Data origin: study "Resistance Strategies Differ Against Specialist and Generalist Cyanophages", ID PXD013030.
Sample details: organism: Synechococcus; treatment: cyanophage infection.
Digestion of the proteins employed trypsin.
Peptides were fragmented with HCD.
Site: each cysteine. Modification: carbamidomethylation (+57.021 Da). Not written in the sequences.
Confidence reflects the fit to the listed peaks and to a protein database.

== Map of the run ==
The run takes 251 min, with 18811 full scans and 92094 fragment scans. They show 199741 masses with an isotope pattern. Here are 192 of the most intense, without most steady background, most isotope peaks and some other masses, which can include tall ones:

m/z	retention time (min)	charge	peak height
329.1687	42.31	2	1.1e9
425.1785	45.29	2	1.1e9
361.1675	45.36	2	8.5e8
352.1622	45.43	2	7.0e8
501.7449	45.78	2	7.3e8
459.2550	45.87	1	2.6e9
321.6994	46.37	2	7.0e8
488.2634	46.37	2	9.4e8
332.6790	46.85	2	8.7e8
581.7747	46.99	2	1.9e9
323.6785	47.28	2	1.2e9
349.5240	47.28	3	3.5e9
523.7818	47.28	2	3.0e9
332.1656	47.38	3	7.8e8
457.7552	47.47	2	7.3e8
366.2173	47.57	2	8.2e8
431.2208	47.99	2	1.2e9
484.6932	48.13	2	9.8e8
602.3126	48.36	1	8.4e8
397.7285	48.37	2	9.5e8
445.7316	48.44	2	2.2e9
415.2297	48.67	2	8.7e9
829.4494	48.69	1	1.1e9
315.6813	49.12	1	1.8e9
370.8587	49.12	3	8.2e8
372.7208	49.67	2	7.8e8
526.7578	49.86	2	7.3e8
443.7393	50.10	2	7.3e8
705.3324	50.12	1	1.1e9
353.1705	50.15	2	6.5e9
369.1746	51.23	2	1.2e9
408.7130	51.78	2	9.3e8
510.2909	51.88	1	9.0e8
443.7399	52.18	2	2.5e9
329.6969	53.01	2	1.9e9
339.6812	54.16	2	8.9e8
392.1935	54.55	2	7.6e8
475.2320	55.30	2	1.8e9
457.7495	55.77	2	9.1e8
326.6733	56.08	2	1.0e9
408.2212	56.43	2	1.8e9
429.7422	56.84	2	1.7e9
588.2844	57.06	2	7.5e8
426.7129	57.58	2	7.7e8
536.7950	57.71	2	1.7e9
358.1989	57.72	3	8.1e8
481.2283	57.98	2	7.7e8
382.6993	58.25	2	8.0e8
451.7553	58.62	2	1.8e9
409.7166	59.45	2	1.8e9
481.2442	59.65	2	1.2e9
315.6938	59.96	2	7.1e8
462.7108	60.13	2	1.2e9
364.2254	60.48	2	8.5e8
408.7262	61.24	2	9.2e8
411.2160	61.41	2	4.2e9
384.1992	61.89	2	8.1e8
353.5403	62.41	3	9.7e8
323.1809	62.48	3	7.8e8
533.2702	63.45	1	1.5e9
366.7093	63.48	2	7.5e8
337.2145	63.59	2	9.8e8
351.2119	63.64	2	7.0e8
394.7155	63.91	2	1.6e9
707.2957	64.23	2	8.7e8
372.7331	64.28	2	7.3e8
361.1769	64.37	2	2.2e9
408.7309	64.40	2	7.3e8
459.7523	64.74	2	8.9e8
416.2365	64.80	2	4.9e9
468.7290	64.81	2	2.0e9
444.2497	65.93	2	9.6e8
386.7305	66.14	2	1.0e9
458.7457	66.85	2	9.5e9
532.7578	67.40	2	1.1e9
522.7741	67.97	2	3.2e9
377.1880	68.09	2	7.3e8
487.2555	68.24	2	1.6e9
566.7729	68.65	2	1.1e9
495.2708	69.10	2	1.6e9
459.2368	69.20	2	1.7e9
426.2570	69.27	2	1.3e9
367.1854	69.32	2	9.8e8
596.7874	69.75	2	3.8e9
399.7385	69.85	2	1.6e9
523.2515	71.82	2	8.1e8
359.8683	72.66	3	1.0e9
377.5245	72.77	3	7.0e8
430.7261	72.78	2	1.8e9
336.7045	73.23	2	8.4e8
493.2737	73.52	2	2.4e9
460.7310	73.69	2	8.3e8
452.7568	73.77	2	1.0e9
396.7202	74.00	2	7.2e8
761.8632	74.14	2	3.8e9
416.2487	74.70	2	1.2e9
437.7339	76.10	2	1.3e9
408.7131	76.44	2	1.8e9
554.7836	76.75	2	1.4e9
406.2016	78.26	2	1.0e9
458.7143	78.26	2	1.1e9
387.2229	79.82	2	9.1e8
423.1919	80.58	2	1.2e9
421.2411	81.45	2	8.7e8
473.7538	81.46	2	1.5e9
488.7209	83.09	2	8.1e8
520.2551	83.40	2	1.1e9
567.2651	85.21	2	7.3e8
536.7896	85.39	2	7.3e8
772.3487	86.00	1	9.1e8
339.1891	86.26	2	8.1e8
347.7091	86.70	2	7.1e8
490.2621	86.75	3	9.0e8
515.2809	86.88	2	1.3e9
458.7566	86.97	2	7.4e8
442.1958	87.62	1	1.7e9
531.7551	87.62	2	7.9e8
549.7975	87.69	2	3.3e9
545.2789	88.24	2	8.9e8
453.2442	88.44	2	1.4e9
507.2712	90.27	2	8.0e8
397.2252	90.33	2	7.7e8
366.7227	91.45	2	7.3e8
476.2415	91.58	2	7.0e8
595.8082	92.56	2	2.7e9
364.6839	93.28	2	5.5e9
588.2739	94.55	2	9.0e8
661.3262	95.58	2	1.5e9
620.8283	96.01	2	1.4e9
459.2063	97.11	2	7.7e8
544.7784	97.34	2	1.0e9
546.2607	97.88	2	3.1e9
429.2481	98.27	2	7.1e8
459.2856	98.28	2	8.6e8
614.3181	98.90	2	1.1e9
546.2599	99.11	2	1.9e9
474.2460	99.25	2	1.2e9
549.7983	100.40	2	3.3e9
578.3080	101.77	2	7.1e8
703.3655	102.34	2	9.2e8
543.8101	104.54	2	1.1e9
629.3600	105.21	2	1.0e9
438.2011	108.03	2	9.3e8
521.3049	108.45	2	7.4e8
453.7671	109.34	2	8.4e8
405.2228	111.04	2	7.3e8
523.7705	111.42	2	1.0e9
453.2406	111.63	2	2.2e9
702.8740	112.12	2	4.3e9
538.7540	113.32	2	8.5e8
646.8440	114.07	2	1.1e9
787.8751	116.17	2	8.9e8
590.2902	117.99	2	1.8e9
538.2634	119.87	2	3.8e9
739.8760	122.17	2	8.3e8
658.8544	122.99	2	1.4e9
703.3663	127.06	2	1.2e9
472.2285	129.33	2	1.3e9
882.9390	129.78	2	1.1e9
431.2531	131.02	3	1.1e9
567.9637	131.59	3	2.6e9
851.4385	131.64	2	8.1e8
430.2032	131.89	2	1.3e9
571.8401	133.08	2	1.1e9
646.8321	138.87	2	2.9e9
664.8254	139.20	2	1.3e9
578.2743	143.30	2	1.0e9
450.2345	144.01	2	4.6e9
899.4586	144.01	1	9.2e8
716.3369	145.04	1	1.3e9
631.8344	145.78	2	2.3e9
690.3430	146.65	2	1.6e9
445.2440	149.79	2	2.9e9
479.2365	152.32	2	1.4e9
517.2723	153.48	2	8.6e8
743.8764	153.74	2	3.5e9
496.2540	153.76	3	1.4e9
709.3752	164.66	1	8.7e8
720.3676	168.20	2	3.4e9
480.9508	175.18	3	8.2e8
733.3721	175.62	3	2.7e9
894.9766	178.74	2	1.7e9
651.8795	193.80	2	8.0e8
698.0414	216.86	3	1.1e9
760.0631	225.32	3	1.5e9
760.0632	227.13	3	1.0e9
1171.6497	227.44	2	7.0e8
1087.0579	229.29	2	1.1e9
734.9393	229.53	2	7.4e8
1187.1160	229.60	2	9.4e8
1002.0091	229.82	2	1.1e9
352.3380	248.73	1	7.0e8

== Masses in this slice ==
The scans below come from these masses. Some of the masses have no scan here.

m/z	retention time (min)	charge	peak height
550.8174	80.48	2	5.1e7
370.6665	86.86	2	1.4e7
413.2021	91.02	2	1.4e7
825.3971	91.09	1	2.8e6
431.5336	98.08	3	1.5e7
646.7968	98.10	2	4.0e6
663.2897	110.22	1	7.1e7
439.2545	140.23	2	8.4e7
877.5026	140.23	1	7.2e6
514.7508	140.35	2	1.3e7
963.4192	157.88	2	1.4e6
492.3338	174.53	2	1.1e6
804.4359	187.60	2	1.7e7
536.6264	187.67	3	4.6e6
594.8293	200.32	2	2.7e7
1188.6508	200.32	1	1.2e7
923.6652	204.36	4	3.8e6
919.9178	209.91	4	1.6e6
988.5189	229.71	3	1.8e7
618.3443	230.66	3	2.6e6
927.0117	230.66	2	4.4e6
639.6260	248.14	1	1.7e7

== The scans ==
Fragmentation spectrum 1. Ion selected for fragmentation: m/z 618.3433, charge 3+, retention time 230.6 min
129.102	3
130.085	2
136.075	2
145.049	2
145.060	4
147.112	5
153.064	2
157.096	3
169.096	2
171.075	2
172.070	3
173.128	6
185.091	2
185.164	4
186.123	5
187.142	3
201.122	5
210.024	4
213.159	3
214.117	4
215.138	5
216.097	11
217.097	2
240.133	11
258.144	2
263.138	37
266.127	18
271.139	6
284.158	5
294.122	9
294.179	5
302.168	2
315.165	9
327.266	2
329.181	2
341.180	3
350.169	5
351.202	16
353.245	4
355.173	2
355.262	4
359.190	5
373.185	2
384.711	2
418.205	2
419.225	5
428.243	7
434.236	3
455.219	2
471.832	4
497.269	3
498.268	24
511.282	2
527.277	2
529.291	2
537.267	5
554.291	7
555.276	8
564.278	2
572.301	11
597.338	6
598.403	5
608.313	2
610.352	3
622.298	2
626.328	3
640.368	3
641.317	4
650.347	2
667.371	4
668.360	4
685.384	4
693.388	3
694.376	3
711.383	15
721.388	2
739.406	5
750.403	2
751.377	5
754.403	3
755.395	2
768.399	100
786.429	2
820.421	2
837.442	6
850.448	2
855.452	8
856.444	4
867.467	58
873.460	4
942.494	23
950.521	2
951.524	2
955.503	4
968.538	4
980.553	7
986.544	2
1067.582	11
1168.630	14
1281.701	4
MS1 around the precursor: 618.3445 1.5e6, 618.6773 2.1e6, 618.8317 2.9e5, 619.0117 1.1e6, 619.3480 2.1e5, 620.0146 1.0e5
Annotation: 147.112 y1; 294.179 y2; 351.202 y3; 498.268 y4; 597.338 y5; 711.383 y6; 768.399 y7; 867.467 y8; 434.236 y8²⁺; 980.553 y9; 1067.582 y10; 1168.630 y11; 1281.701 y12; 145.060 b2; 258.144 b3; 359.190 b4; 572.301 b6; 685.384 b7; 786.429 b8; 873.460 b9; 986.544 b10; 129.102 y1-H2O; 130.085 y1-NH3; 751.377 y7-NH3; 850.448 y8-NH3; 739.406 y14-NH3²⁺; 240.133 b3-H2O; 341.180 b4-H2O; 455.219 b5-H2O; 554.291 b6-H2O; 555.276 b6-NH3; 667.371 b7-H2O; 668.360 b7-NH3; 855.452 b9-H2O; 856.444 b9-NH3; 968.538 b10-H2O; 157.096 internal-VG; 172.070 internal-GN; 173.128 internal-SI-CO; 185.164 internal-VL-CO; 186.123 internal-NV-CO; 187.142 internal-IT-CO; 201.122 internal-SI; 213.159 internal-VL; 214.117 internal-NV; 215.138 internal-IT; 216.097 internal-TN; 271.139 internal-VGN; 284.158 internal-SIT-H2O; 302.168 internal-SIT; 315.165 internal-TNV; 329.181 internal-ITN; 418.205 internal-GNVF
Leading candidate: GSITNVLTSLVGNVFGFK
Confidence in the match: 0.99

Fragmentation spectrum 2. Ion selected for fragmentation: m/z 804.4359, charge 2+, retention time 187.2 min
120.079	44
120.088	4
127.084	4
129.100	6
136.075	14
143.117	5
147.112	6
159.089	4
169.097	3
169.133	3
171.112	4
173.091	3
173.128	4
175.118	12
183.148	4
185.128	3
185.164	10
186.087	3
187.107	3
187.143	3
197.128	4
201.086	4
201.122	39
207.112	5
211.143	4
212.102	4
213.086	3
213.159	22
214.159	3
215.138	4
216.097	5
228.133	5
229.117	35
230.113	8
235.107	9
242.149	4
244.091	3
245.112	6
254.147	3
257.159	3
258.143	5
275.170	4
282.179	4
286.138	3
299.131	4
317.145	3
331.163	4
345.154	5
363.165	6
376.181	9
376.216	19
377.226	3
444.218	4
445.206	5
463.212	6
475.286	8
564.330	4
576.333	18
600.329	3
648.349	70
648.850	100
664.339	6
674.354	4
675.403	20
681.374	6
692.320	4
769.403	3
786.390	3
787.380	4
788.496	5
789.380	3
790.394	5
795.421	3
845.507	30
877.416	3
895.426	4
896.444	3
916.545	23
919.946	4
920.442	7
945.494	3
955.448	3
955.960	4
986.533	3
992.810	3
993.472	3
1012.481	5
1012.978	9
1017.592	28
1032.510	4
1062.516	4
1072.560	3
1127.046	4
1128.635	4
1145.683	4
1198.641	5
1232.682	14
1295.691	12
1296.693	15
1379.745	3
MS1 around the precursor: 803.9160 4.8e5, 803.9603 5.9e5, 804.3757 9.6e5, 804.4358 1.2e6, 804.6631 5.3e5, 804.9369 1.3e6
Annotation: 147.112 y1; 275.170 y2; 376.216 y3; 475.286 y4; 576.333 y5; 675.403 y6; 845.507 y8; 916.545 y9; 1017.592 y10; 1232.682 y12; 1379.745 y13; 229.117 b2; 376.181 b3; 463.212 b4; 692.320 b6; 129.100 y1-H2O; 257.159 y2-H2O; 258.143 y2-NH3; 1128.635 y11-NH3; 564.330 y11-H2O²⁺; 681.374 y13-H2O²⁺; 445.206 b4-H2O; 201.122 a2; 795.421 prec-H2O²⁺; 212.102 internal-TAG-H2O; 230.113 internal-TAG; 242.149 internal-AGI; 299.131 internal-SQT-H2O; 317.145 internal-SQT; 345.154 internal-FSQ-H2O; 363.165 internal-FSQ; 120.079 imm. F
Leading candidate: DIFSQTAGIVTVTQK
Confidence in the match: 0.99

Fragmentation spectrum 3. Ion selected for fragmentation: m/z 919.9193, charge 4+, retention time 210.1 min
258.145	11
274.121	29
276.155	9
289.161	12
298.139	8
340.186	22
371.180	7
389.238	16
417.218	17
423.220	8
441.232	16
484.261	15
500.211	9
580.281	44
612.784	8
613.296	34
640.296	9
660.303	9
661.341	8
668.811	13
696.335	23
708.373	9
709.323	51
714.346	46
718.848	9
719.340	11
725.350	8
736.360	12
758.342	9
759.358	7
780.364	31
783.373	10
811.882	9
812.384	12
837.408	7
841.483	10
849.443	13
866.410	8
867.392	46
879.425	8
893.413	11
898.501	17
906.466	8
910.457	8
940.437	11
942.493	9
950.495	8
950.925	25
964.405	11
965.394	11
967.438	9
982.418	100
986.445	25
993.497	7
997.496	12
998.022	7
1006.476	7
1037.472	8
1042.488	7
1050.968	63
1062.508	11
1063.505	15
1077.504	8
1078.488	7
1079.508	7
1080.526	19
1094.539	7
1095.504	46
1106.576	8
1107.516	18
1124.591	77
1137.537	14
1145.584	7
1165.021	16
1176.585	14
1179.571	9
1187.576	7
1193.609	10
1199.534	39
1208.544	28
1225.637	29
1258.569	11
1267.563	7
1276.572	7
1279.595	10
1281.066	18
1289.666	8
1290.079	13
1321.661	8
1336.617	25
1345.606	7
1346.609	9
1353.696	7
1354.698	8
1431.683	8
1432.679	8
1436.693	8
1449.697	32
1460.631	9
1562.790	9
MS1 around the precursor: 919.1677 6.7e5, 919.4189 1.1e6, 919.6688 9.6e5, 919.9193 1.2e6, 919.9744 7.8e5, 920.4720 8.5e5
Annotation: none made
Leading candidate: no confident match

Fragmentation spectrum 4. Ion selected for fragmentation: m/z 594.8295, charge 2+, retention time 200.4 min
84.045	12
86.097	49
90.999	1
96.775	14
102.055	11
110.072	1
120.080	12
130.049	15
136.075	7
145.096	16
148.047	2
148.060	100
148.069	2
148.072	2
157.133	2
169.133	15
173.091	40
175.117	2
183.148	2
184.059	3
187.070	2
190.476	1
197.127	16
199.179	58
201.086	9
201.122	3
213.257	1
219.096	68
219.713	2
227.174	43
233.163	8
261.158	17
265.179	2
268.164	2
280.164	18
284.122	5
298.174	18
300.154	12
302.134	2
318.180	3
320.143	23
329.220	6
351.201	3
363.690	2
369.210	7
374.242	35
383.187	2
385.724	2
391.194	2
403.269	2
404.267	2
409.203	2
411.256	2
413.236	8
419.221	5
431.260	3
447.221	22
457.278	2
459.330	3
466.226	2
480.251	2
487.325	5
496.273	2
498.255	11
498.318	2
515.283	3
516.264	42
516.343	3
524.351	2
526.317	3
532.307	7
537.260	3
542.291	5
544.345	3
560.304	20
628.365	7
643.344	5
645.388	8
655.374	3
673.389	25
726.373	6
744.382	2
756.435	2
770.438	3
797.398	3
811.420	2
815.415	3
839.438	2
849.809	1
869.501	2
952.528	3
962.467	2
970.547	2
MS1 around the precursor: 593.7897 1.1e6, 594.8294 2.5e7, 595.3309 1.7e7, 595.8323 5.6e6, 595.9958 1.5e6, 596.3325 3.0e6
Annotation: 148.060 y1; 219.096 y2; 320.143 y3; 516.264 y5; 815.415 y8; 227.174 b2; 374.242 b3; 487.325 b4; 544.345 b5; 673.389 b6; 770.438 b7; 869.501 b8; 970.547 b9; 130.049 y1-H2O; 201.086 y2-H2O; 302.134 y3-H2O; 498.255 y5-H2O; 797.398 y8-H2O; 655.374 b6-H2O; 199.179 a2; 459.330 a4; 145.096 internal-TA-CO; 169.133 internal-PV-CO; 173.091 internal-TA; 187.070 internal-GE; 197.127 internal-PV; 201.122 internal-VT; 233.163 internal-IF-CO; 261.158 internal-IF; 280.164 internal-PVT-H2O; 284.122 internal-GEP; 298.174 internal-PVT; 300.154 internal-LGE; 318.180 internal-FLG; 369.210 internal-PVTA; 383.187 internal-GEPV; 431.260 internal-IFLG; 447.221 internal-FLGE; 84.045 imm. E-H2O; 86.097 imm. L/I; 102.055 imm. E; 120.080 imm. F
Leading candidate: IIFLGEPVTAE
Confidence in the match: 0.99

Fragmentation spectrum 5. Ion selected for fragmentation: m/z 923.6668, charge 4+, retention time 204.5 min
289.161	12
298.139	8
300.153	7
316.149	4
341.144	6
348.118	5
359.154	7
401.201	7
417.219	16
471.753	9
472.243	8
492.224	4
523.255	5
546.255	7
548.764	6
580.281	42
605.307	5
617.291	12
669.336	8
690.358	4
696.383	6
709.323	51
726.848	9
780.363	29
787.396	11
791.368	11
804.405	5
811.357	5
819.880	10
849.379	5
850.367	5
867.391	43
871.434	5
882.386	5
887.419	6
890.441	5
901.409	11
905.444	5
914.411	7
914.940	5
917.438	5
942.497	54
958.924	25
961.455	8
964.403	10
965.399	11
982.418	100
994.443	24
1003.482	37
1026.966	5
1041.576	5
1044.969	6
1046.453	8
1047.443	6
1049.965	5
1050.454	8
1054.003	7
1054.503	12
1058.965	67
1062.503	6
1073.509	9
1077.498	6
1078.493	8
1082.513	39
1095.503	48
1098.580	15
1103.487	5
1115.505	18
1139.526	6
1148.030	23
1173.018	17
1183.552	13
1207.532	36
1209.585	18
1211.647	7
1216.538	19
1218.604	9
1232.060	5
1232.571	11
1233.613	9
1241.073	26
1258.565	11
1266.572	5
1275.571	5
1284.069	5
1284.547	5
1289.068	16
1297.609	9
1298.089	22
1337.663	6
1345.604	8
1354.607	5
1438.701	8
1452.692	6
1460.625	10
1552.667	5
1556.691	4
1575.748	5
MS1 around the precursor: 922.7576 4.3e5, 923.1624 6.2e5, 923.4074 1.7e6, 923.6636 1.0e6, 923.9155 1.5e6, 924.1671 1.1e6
Annotation: 1082.513 y9; 1298.089 y22²⁺; 1354.607 y23²⁺; 1077.498 y27³⁺; 348.118 b3; 882.386 b7; 492.224 b8²⁺; 548.764 b9²⁺; 1209.585 b10; 605.307 b10²⁺; 1337.663 b11; 669.336 b11²⁺; 1289.068 y22-H2O²⁺; 1345.604 y23-H2O²⁺; 359.154 b6-H2O²⁺; 1078.493 b9-H2O
Leading candidate: AEM(+15.99)LHHFTILQEQ(+0.98)GYDAEIDSYIDSAEYQTR picked at isotope +1
Confidence in the match: 0.20
Other contenders: AEM(+15.99)LHHFTILQEQGYDAEIDSYIDSAEYQTR picked at isotope +2 [0.05]
The 1 Da shift has two readings: isotope or deamidation.

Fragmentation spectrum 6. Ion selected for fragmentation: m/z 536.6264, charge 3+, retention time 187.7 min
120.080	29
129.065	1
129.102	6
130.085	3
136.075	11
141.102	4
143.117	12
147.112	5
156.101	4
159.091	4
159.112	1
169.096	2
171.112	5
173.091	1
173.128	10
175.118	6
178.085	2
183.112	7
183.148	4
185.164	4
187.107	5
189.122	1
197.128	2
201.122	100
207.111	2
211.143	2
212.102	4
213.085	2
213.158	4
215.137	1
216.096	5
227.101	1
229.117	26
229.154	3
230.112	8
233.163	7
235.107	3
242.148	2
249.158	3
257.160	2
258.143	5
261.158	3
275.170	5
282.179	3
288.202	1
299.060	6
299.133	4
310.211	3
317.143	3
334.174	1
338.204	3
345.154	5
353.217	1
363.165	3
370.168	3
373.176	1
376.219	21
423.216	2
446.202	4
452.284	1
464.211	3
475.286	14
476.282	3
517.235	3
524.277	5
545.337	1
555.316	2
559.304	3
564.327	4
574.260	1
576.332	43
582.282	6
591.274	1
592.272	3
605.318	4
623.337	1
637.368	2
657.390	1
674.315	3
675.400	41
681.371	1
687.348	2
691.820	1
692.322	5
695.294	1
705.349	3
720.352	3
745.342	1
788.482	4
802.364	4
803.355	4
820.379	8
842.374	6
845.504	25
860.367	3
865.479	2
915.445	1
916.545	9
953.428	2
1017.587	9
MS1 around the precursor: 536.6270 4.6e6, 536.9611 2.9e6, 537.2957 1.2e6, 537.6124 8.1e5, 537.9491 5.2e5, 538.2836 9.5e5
The same neutral mass as scan 2, at another charge. Shared peaks include scan 2's y2, y3, y4, y5, y6, y8, y9 and y10.
Annotation: 147.112 y1; 275.170 y2; 376.219 y3; 475.286 y4; 576.332 y5; 675.400 y6; 338.204 y6²⁺; 788.482 y7; 845.504 y8; 916.545 y9; 1017.587 y10; 229.117 b2; 591.274 b5; 692.322 b6; 820.379 b8; 129.102 y1-H2O; 130.085 y1-NH3; 257.160 y2-H2O; 258.143 y2-NH3; 559.304 y5-NH3; 657.390 y6-H2O; 564.327 y11-H2O²⁺; 681.371 y13-H2O²⁺; 674.315 b6-H2O; 745.342 b7-H2O; 802.364 b8-H2O; 803.355 b8-NH3; 915.445 b9-H2O; 201.122 a2; 129.065 internal-AG; 143.117 internal-GI-CO; 171.112 internal-GI; 173.091 internal-TA; 185.164 internal-IV-CO; 207.111 internal-FS-CO; 212.102 internal-QT-H2O; 213.158 internal-IV; 216.096 internal-SQ; 230.112 internal-QT; 233.163 internal-IF-CO; 235.107 internal-FS; 242.148 internal-AGI; 261.158 internal-IF; 299.133 internal-SQT-H2O; 317.143 internal-SQT; 345.154 internal-FSQ-H2O; 363.165 internal-FSQ; 464.211 internal-FSQT; 120.080 imm. F
Leading candidate: DIFSQTAGIVTVTQK
Confidence in the match: 0.99

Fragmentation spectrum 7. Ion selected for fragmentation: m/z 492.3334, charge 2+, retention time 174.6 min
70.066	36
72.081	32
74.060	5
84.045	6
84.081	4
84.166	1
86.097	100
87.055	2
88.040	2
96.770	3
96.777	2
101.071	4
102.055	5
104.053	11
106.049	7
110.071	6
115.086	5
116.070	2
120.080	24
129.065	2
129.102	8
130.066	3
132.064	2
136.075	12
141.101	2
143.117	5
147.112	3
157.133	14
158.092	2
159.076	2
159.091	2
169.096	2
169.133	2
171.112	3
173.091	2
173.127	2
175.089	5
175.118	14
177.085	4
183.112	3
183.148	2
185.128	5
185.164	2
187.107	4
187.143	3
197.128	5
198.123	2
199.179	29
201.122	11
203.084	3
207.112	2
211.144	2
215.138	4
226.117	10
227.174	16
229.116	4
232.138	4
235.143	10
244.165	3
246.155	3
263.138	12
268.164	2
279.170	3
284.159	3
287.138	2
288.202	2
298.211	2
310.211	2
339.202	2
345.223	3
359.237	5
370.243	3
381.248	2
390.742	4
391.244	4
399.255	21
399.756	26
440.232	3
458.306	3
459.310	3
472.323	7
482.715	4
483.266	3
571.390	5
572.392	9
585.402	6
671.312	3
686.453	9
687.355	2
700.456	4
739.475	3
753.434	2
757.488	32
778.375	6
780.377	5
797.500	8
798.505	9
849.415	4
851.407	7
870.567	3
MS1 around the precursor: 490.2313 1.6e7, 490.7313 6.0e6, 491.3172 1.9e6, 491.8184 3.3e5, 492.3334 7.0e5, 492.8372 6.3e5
Annotation: 175.118 y1; 246.155 y2; 359.237 y3; 472.323 y4; 585.402 y5; 686.453 y6; 757.488 y7; 870.567 y8; 227.174 b2; 298.211 b3; 399.255 b4; 158.092 y1-NH3; 739.475 y7-H2O; 370.243 y7-H2O²⁺; 381.248 b4-H2O; 199.179 a2; 74.060 imm. T; 86.097 imm. L/I
Leading candidate: LLATIILAR
Confidence in the match: 0.99

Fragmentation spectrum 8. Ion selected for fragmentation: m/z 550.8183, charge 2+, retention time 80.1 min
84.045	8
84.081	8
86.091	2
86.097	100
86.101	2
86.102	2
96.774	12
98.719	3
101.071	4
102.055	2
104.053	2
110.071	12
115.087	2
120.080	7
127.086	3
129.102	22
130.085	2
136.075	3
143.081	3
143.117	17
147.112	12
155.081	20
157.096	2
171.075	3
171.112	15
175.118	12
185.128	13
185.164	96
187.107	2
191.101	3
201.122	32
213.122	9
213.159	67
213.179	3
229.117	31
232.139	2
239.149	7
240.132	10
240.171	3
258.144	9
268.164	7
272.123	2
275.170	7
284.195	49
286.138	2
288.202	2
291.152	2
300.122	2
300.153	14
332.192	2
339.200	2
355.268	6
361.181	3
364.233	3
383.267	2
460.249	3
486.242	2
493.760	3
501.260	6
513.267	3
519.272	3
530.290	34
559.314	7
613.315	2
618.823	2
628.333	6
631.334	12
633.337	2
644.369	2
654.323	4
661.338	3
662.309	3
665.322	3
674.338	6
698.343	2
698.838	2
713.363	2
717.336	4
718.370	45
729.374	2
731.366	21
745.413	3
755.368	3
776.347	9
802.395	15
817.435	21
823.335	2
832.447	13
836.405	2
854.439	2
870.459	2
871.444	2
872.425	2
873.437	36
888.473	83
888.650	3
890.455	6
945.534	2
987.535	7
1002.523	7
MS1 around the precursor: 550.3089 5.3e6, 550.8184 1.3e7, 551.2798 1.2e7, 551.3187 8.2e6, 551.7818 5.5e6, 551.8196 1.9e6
Annotation: 147.112 y1; 332.192 y3; 530.290 y5; 631.334 y6; 718.370 y7; 817.435 y8; 888.473 y9; 987.535 y10; 213.159 b2; 284.195 b3; 383.267 b4; 129.102 y1-H2O; 130.085 y1-NH3; 201.122 y2-NH3; 513.267 y5-NH3; 870.459 y9-H2O; 871.444 y9-NH3; 185.164 a2; 355.268 a4; 143.117 internal-VA-CO; 171.112 internal-VA; 187.107 internal-VS; 240.132 internal-AVS-H2O; 258.144 internal-AVS; 286.138 internal-STP; 300.153 internal-TPT; 84.081 imm. K-NH3; 86.097 imm. L/I
Leading candidate: IVAVSTPTNAK
Confidence in the match: 0.99

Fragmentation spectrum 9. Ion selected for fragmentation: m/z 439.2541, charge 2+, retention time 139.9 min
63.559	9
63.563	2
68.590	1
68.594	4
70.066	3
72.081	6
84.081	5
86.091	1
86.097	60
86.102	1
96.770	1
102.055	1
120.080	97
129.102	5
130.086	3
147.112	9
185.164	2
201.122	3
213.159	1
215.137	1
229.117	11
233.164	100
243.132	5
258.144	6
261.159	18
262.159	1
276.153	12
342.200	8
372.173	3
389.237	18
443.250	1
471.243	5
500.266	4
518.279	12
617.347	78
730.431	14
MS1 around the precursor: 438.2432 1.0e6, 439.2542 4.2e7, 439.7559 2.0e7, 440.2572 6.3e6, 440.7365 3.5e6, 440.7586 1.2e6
Annotation: 147.112 y1; 276.153 y2; 389.237 y3; 518.279 y4; 617.347 y5; 730.431 y6; 261.159 b2; 129.102 y1-H2O; 130.086 y1-NH3; 258.144 y2-H2O; 500.266 y4-H2O; 233.164 a2; 185.164 internal-IV-CO; 201.122 internal-VE-CO; 213.159 internal-IV; 215.137 internal-EL-CO; 229.117 internal-VE; 243.132 internal-EL; 342.200 internal-IVE; 372.173 internal-ELE; 471.243 internal-VELE; 72.081 imm. V; 84.081 imm. K-NH3; 86.097 imm. L/I; 102.055 imm. E; 120.080 imm. F
Leading candidate: FIVELEK
Confidence in the match: 0.99

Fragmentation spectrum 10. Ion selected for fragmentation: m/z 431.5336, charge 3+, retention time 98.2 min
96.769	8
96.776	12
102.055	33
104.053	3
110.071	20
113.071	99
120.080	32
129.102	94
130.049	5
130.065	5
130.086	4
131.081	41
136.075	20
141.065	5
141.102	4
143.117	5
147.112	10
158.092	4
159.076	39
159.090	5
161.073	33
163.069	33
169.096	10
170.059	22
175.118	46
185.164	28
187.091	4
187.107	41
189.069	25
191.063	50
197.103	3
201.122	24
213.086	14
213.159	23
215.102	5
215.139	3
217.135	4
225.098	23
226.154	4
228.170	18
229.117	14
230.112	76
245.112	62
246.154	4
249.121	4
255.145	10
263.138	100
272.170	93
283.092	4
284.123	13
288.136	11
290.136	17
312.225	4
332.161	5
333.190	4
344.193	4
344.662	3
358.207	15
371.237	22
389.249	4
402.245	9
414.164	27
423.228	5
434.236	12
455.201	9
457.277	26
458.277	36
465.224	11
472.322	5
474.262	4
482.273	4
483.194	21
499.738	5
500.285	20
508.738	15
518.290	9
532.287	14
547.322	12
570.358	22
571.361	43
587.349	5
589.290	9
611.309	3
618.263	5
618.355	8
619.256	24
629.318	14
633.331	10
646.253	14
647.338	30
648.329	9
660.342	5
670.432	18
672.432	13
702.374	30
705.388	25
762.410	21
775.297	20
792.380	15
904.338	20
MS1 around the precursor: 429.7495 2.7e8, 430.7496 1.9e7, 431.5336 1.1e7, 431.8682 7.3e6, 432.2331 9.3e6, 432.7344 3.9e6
Annotation: 175.118 y1; 272.170 y2; 371.237 y3; 500.285 y4; 629.318 y5; 792.380 y6; 465.224 y7²⁺; 508.738 y8²⁺; 158.092 y1-NH3; 255.145 y2-NH3; 482.273 y4-H2O; 611.309 y5-H2O; 499.738 y8-H2O²⁺; 483.194 b4-H2O; 646.253 b5-H2O; 775.297 b6-H2O; 904.338 b7-H2O; 102.055 a1; 249.121 a2; 110.071 imm. H; 120.080 imm. F; 136.075 imm. Y
Leading candidate: EFSHYEEVPR
Confidence in the match: 0.99

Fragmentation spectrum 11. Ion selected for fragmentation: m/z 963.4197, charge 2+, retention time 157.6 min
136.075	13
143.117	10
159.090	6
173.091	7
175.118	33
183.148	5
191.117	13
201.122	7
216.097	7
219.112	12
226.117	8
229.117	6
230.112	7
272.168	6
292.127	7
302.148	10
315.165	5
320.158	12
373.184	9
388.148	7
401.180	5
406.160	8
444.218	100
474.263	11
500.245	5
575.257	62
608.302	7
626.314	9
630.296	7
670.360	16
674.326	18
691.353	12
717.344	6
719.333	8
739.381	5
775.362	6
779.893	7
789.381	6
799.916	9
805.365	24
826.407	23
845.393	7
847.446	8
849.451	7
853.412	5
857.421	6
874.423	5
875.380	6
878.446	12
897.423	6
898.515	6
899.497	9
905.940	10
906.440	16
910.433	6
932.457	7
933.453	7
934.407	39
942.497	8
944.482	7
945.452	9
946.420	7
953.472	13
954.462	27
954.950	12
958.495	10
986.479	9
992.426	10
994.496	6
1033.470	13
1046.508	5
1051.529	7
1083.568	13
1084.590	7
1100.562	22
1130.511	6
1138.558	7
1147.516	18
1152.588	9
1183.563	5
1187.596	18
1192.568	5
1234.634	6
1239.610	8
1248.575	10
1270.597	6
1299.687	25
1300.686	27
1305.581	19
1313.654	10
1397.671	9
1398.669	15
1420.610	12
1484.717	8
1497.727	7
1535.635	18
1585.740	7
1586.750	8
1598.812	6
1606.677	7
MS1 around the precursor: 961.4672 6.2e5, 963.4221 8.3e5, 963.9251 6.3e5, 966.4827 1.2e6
Annotation: 175.118 y1; 444.218 y4; 575.257 y5; 674.326 y6; 805.365 y7; 934.407 y8; 1033.470 y9; 1147.516 y10; 1248.575 y11; 1305.581 y12; 1420.610 y13; 1535.635 y14; 1606.677 y15; 219.112 b2; 320.158 b3; 992.426 b10; 302.148 b3-H2O; 373.184 b4-H2O; 191.117 a2; 315.165 internal-TNV
Leading candidate: AFTADDGTNVEMVMPGDR
Confidence in the match: 0.99

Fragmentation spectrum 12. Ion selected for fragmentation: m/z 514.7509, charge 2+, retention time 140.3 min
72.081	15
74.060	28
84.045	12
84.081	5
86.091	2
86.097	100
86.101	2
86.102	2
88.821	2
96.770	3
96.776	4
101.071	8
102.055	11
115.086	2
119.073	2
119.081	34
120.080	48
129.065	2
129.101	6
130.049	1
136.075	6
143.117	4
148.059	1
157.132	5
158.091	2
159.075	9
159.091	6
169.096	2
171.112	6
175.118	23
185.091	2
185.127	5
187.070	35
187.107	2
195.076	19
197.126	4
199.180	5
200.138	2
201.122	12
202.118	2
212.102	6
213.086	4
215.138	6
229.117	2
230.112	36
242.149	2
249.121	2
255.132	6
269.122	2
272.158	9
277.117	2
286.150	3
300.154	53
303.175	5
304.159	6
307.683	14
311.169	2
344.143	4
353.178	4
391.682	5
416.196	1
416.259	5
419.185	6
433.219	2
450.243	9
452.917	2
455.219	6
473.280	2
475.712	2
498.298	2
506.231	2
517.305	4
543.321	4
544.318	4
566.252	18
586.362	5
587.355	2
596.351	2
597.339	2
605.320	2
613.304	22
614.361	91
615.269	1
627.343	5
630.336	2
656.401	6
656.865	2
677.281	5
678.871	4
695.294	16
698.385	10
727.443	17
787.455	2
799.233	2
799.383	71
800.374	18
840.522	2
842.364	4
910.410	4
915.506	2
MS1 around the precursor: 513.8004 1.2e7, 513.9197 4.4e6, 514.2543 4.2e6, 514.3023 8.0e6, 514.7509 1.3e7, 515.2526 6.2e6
Annotation: 175.118 y1; 303.175 y2; 450.243 y3; 613.304 y4; 799.383 y5; 230.112 b2; 158.091 y1-NH3; 286.150 y2-NH3; 433.219 y3-NH3; 391.682 y5-NH3²⁺; 910.410 y6-NH3; 212.102 b2-H2O; 213.086 b2-NH3; 74.060 a1; 202.118 a2; 506.231 prec-NH3²⁺; 84.045 imm. Q-NH3; 101.071 imm. Q; 120.080 imm. F; 136.075 imm. Y; 159.091 imm. W
Leading candidate: TQWYFQR
Confidence in the match: 0.99

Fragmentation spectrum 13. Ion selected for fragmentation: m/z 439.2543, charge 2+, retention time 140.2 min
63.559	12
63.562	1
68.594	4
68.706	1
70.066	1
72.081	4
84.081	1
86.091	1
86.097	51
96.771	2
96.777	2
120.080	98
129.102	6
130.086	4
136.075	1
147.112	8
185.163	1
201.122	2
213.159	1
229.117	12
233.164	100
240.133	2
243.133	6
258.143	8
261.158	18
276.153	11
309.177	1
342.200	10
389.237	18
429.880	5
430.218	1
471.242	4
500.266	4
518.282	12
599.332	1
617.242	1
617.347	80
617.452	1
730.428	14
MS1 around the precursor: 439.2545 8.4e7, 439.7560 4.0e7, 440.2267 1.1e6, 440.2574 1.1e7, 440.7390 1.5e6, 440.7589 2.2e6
Same precursor as scan 9 and at about the same time. The peaks in common include scan 9's b2, y1, y2, y3, y4, y5 and y6.
Annotation: 147.112 y1; 276.153 y2; 389.237 y3; 518.282 y4; 617.347 y5; 309.177 y5²⁺; 730.428 y6; 261.158 b2; 129.102 y1-H2O; 130.086 y1-NH3; 258.143 y2-H2O; 500.266 y4-H2O; 599.332 y5-H2O; 233.164 a2; 185.163 internal-IV-CO; 201.122 internal-VE-CO; 213.159 internal-IV; 229.117 internal-VE; 243.133 internal-EL; 342.200 internal-IVE; 471.242 internal-VELE; 72.081 imm. V; 84.081 imm. K-NH3; 86.097 imm. L/I; 120.080 imm. F
Leading candidate: FIVELEK
Confidence in the match: 0.99

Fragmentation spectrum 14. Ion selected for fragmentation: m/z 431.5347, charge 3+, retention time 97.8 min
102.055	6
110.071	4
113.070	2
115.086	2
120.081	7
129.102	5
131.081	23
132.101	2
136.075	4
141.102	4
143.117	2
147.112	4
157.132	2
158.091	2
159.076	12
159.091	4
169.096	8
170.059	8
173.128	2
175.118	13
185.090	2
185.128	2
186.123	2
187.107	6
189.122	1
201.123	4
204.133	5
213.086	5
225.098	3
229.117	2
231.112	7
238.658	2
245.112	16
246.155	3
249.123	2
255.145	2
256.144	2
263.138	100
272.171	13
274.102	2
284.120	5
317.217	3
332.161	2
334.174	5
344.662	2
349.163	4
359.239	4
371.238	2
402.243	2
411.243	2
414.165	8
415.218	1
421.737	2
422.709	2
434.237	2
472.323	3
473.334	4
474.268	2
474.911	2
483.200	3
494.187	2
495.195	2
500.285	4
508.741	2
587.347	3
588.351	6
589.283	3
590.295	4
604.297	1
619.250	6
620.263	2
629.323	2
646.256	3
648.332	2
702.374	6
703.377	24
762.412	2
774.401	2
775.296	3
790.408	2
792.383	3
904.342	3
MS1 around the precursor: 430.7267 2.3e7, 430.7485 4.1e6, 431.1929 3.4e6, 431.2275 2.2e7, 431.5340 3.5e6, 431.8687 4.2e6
Same precursor as scan 10 and at about the same time. Shared peaks include scan 10's y1, y2, y3, y4, y5, y6 and y8²⁺.
Annotation: 175.118 y1; 272.171 y2; 371.238 y3; 186.123 y3²⁺; 500.285 y4; 629.323 y5; 792.383 y6; 508.741 y8²⁺; 158.091 y1-NH3; 255.145 y2-NH3; 483.200 b4-H2O; 646.256 b5-H2O; 775.296 b6-H2O; 904.342 b7-H2O; 102.055 a1; 249.123 a2; 110.071 imm. H; 120.081 imm. F; 136.075 imm. Y
Leading candidate: EFSHYEEVPR
Confidence in the match: 0.99

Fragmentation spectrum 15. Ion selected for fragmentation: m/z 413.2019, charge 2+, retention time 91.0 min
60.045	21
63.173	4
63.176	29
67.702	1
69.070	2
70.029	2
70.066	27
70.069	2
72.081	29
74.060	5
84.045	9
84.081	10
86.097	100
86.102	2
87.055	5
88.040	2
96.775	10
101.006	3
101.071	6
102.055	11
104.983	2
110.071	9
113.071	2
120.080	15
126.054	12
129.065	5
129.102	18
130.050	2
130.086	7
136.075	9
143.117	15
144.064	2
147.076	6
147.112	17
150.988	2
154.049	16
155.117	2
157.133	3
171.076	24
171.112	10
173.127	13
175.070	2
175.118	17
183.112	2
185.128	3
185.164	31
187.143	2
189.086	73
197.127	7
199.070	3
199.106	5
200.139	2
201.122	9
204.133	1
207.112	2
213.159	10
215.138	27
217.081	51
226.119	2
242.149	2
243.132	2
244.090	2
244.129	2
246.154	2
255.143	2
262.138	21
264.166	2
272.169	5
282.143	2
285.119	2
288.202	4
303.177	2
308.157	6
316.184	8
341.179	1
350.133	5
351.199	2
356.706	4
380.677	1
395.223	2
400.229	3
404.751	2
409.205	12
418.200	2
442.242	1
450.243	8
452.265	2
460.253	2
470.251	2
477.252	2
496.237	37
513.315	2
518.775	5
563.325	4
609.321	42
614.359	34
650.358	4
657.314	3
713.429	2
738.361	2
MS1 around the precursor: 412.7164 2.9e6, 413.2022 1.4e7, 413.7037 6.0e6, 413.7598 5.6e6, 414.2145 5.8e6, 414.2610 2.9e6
Annotation: 147.112 y1; 262.138 y2; 409.205 y3; 496.237 y4; 609.321 y5; 738.361 y6; 217.081 b2; 129.102 y1-H2O; 130.086 y1-NH3; 244.129 y2-H2O; 199.070 b2-H2O; 60.045 a1; 189.086 a2; 173.127 internal-IS-CO; 183.112 internal-IS-H2O; 201.122 internal-IS; 215.138 internal-EI-CO; 243.132 internal-EI; 350.133 internal-SFD; 84.045 imm. E-H2O; 84.081 imm. K-NH3; 86.097 imm. L/I; 88.040 imm. D; 102.055 imm. E; 120.080 imm. F
Leading candidate: SEISFDK
Confidence in the match: 0.99

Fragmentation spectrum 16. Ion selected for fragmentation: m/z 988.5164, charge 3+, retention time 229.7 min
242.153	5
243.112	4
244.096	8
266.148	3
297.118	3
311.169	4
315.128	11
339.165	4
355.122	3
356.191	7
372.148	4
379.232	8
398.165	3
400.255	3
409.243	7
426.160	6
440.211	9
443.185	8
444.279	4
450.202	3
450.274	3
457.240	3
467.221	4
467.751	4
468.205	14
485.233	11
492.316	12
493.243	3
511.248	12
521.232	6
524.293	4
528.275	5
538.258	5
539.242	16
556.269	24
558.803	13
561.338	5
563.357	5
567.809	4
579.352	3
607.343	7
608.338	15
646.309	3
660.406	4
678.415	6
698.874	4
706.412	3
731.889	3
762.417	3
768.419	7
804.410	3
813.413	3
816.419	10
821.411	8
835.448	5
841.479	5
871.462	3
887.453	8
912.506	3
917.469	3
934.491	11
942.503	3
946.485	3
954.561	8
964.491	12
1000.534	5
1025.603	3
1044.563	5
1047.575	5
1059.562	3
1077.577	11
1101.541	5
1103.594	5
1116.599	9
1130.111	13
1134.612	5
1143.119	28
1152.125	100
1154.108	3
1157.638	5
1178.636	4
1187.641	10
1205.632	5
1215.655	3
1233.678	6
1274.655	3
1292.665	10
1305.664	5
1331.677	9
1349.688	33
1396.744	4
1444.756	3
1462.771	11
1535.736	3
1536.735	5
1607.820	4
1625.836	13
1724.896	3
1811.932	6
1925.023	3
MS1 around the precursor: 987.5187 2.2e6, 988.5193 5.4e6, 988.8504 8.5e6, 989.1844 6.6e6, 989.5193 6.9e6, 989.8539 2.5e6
Annotation: 356.191 b4; 485.233 b5; 556.269 b6; 821.411 b9; 934.491 b10; 1047.575 b11; 1134.612 b12; 339.165 b4-NH3; 467.221 b5-H2O; 468.205 b5-NH3; 538.258 b6-H2O; 539.242 b6-NH3; 917.469 b10-NH3; 1116.599 b12-H2O; 457.240 a5; 528.275 a6
Leading candidate: LGANEAPPAIISMYLGSQ(+0.98)LEDVFRQIK picked at isotope +2
Confidence in the match: 0.50
Other contenders: LGANEAPPAIISMYLGSQLEDVFRQ(+0.98)IK picked at isotope +2 [0.30]; LGANEAPPAIISMYLGSQLEDVFRQIK picked at isotope +3 [0.10]
The 1 Da shift has two readings: isotope or deamidation.

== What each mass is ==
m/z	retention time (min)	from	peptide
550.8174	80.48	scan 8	IVAVSTPTNAK
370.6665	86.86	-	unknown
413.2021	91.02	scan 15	SEISFDK
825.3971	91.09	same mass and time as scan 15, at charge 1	SEISFDK
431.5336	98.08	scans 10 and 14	EFSHYEEVPR
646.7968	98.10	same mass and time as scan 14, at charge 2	EFSHYEEVPR
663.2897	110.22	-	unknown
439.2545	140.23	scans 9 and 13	FIVELEK
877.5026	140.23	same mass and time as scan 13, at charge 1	FIVELEK
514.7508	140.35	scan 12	TQWYFQR
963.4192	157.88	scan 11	AFTADDGTNVEMVMPGDR
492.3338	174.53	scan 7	LLATIILAR
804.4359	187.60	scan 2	DIFSQTAGIVTVTQK
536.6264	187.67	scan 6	DIFSQTAGIVTVTQK
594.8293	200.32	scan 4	IIFLGEPVTAE
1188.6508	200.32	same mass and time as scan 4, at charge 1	IIFLGEPVTAE
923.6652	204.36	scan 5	AEM(+15.99)LHHFTILQEQ(+0.98)GYDAEIDSYIDSAEYQTR picked at isotope +1 (only a guess)
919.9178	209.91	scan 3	unknown
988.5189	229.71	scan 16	LGANEAPPAIISMYLGSQ(+0.98)LEDVFRQIK picked at isotope +2 (uncertain)
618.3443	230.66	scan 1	GSITNVLTSLVGNVFGFK
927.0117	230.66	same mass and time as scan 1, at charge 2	GSITNVLTSLVGNVFGFK
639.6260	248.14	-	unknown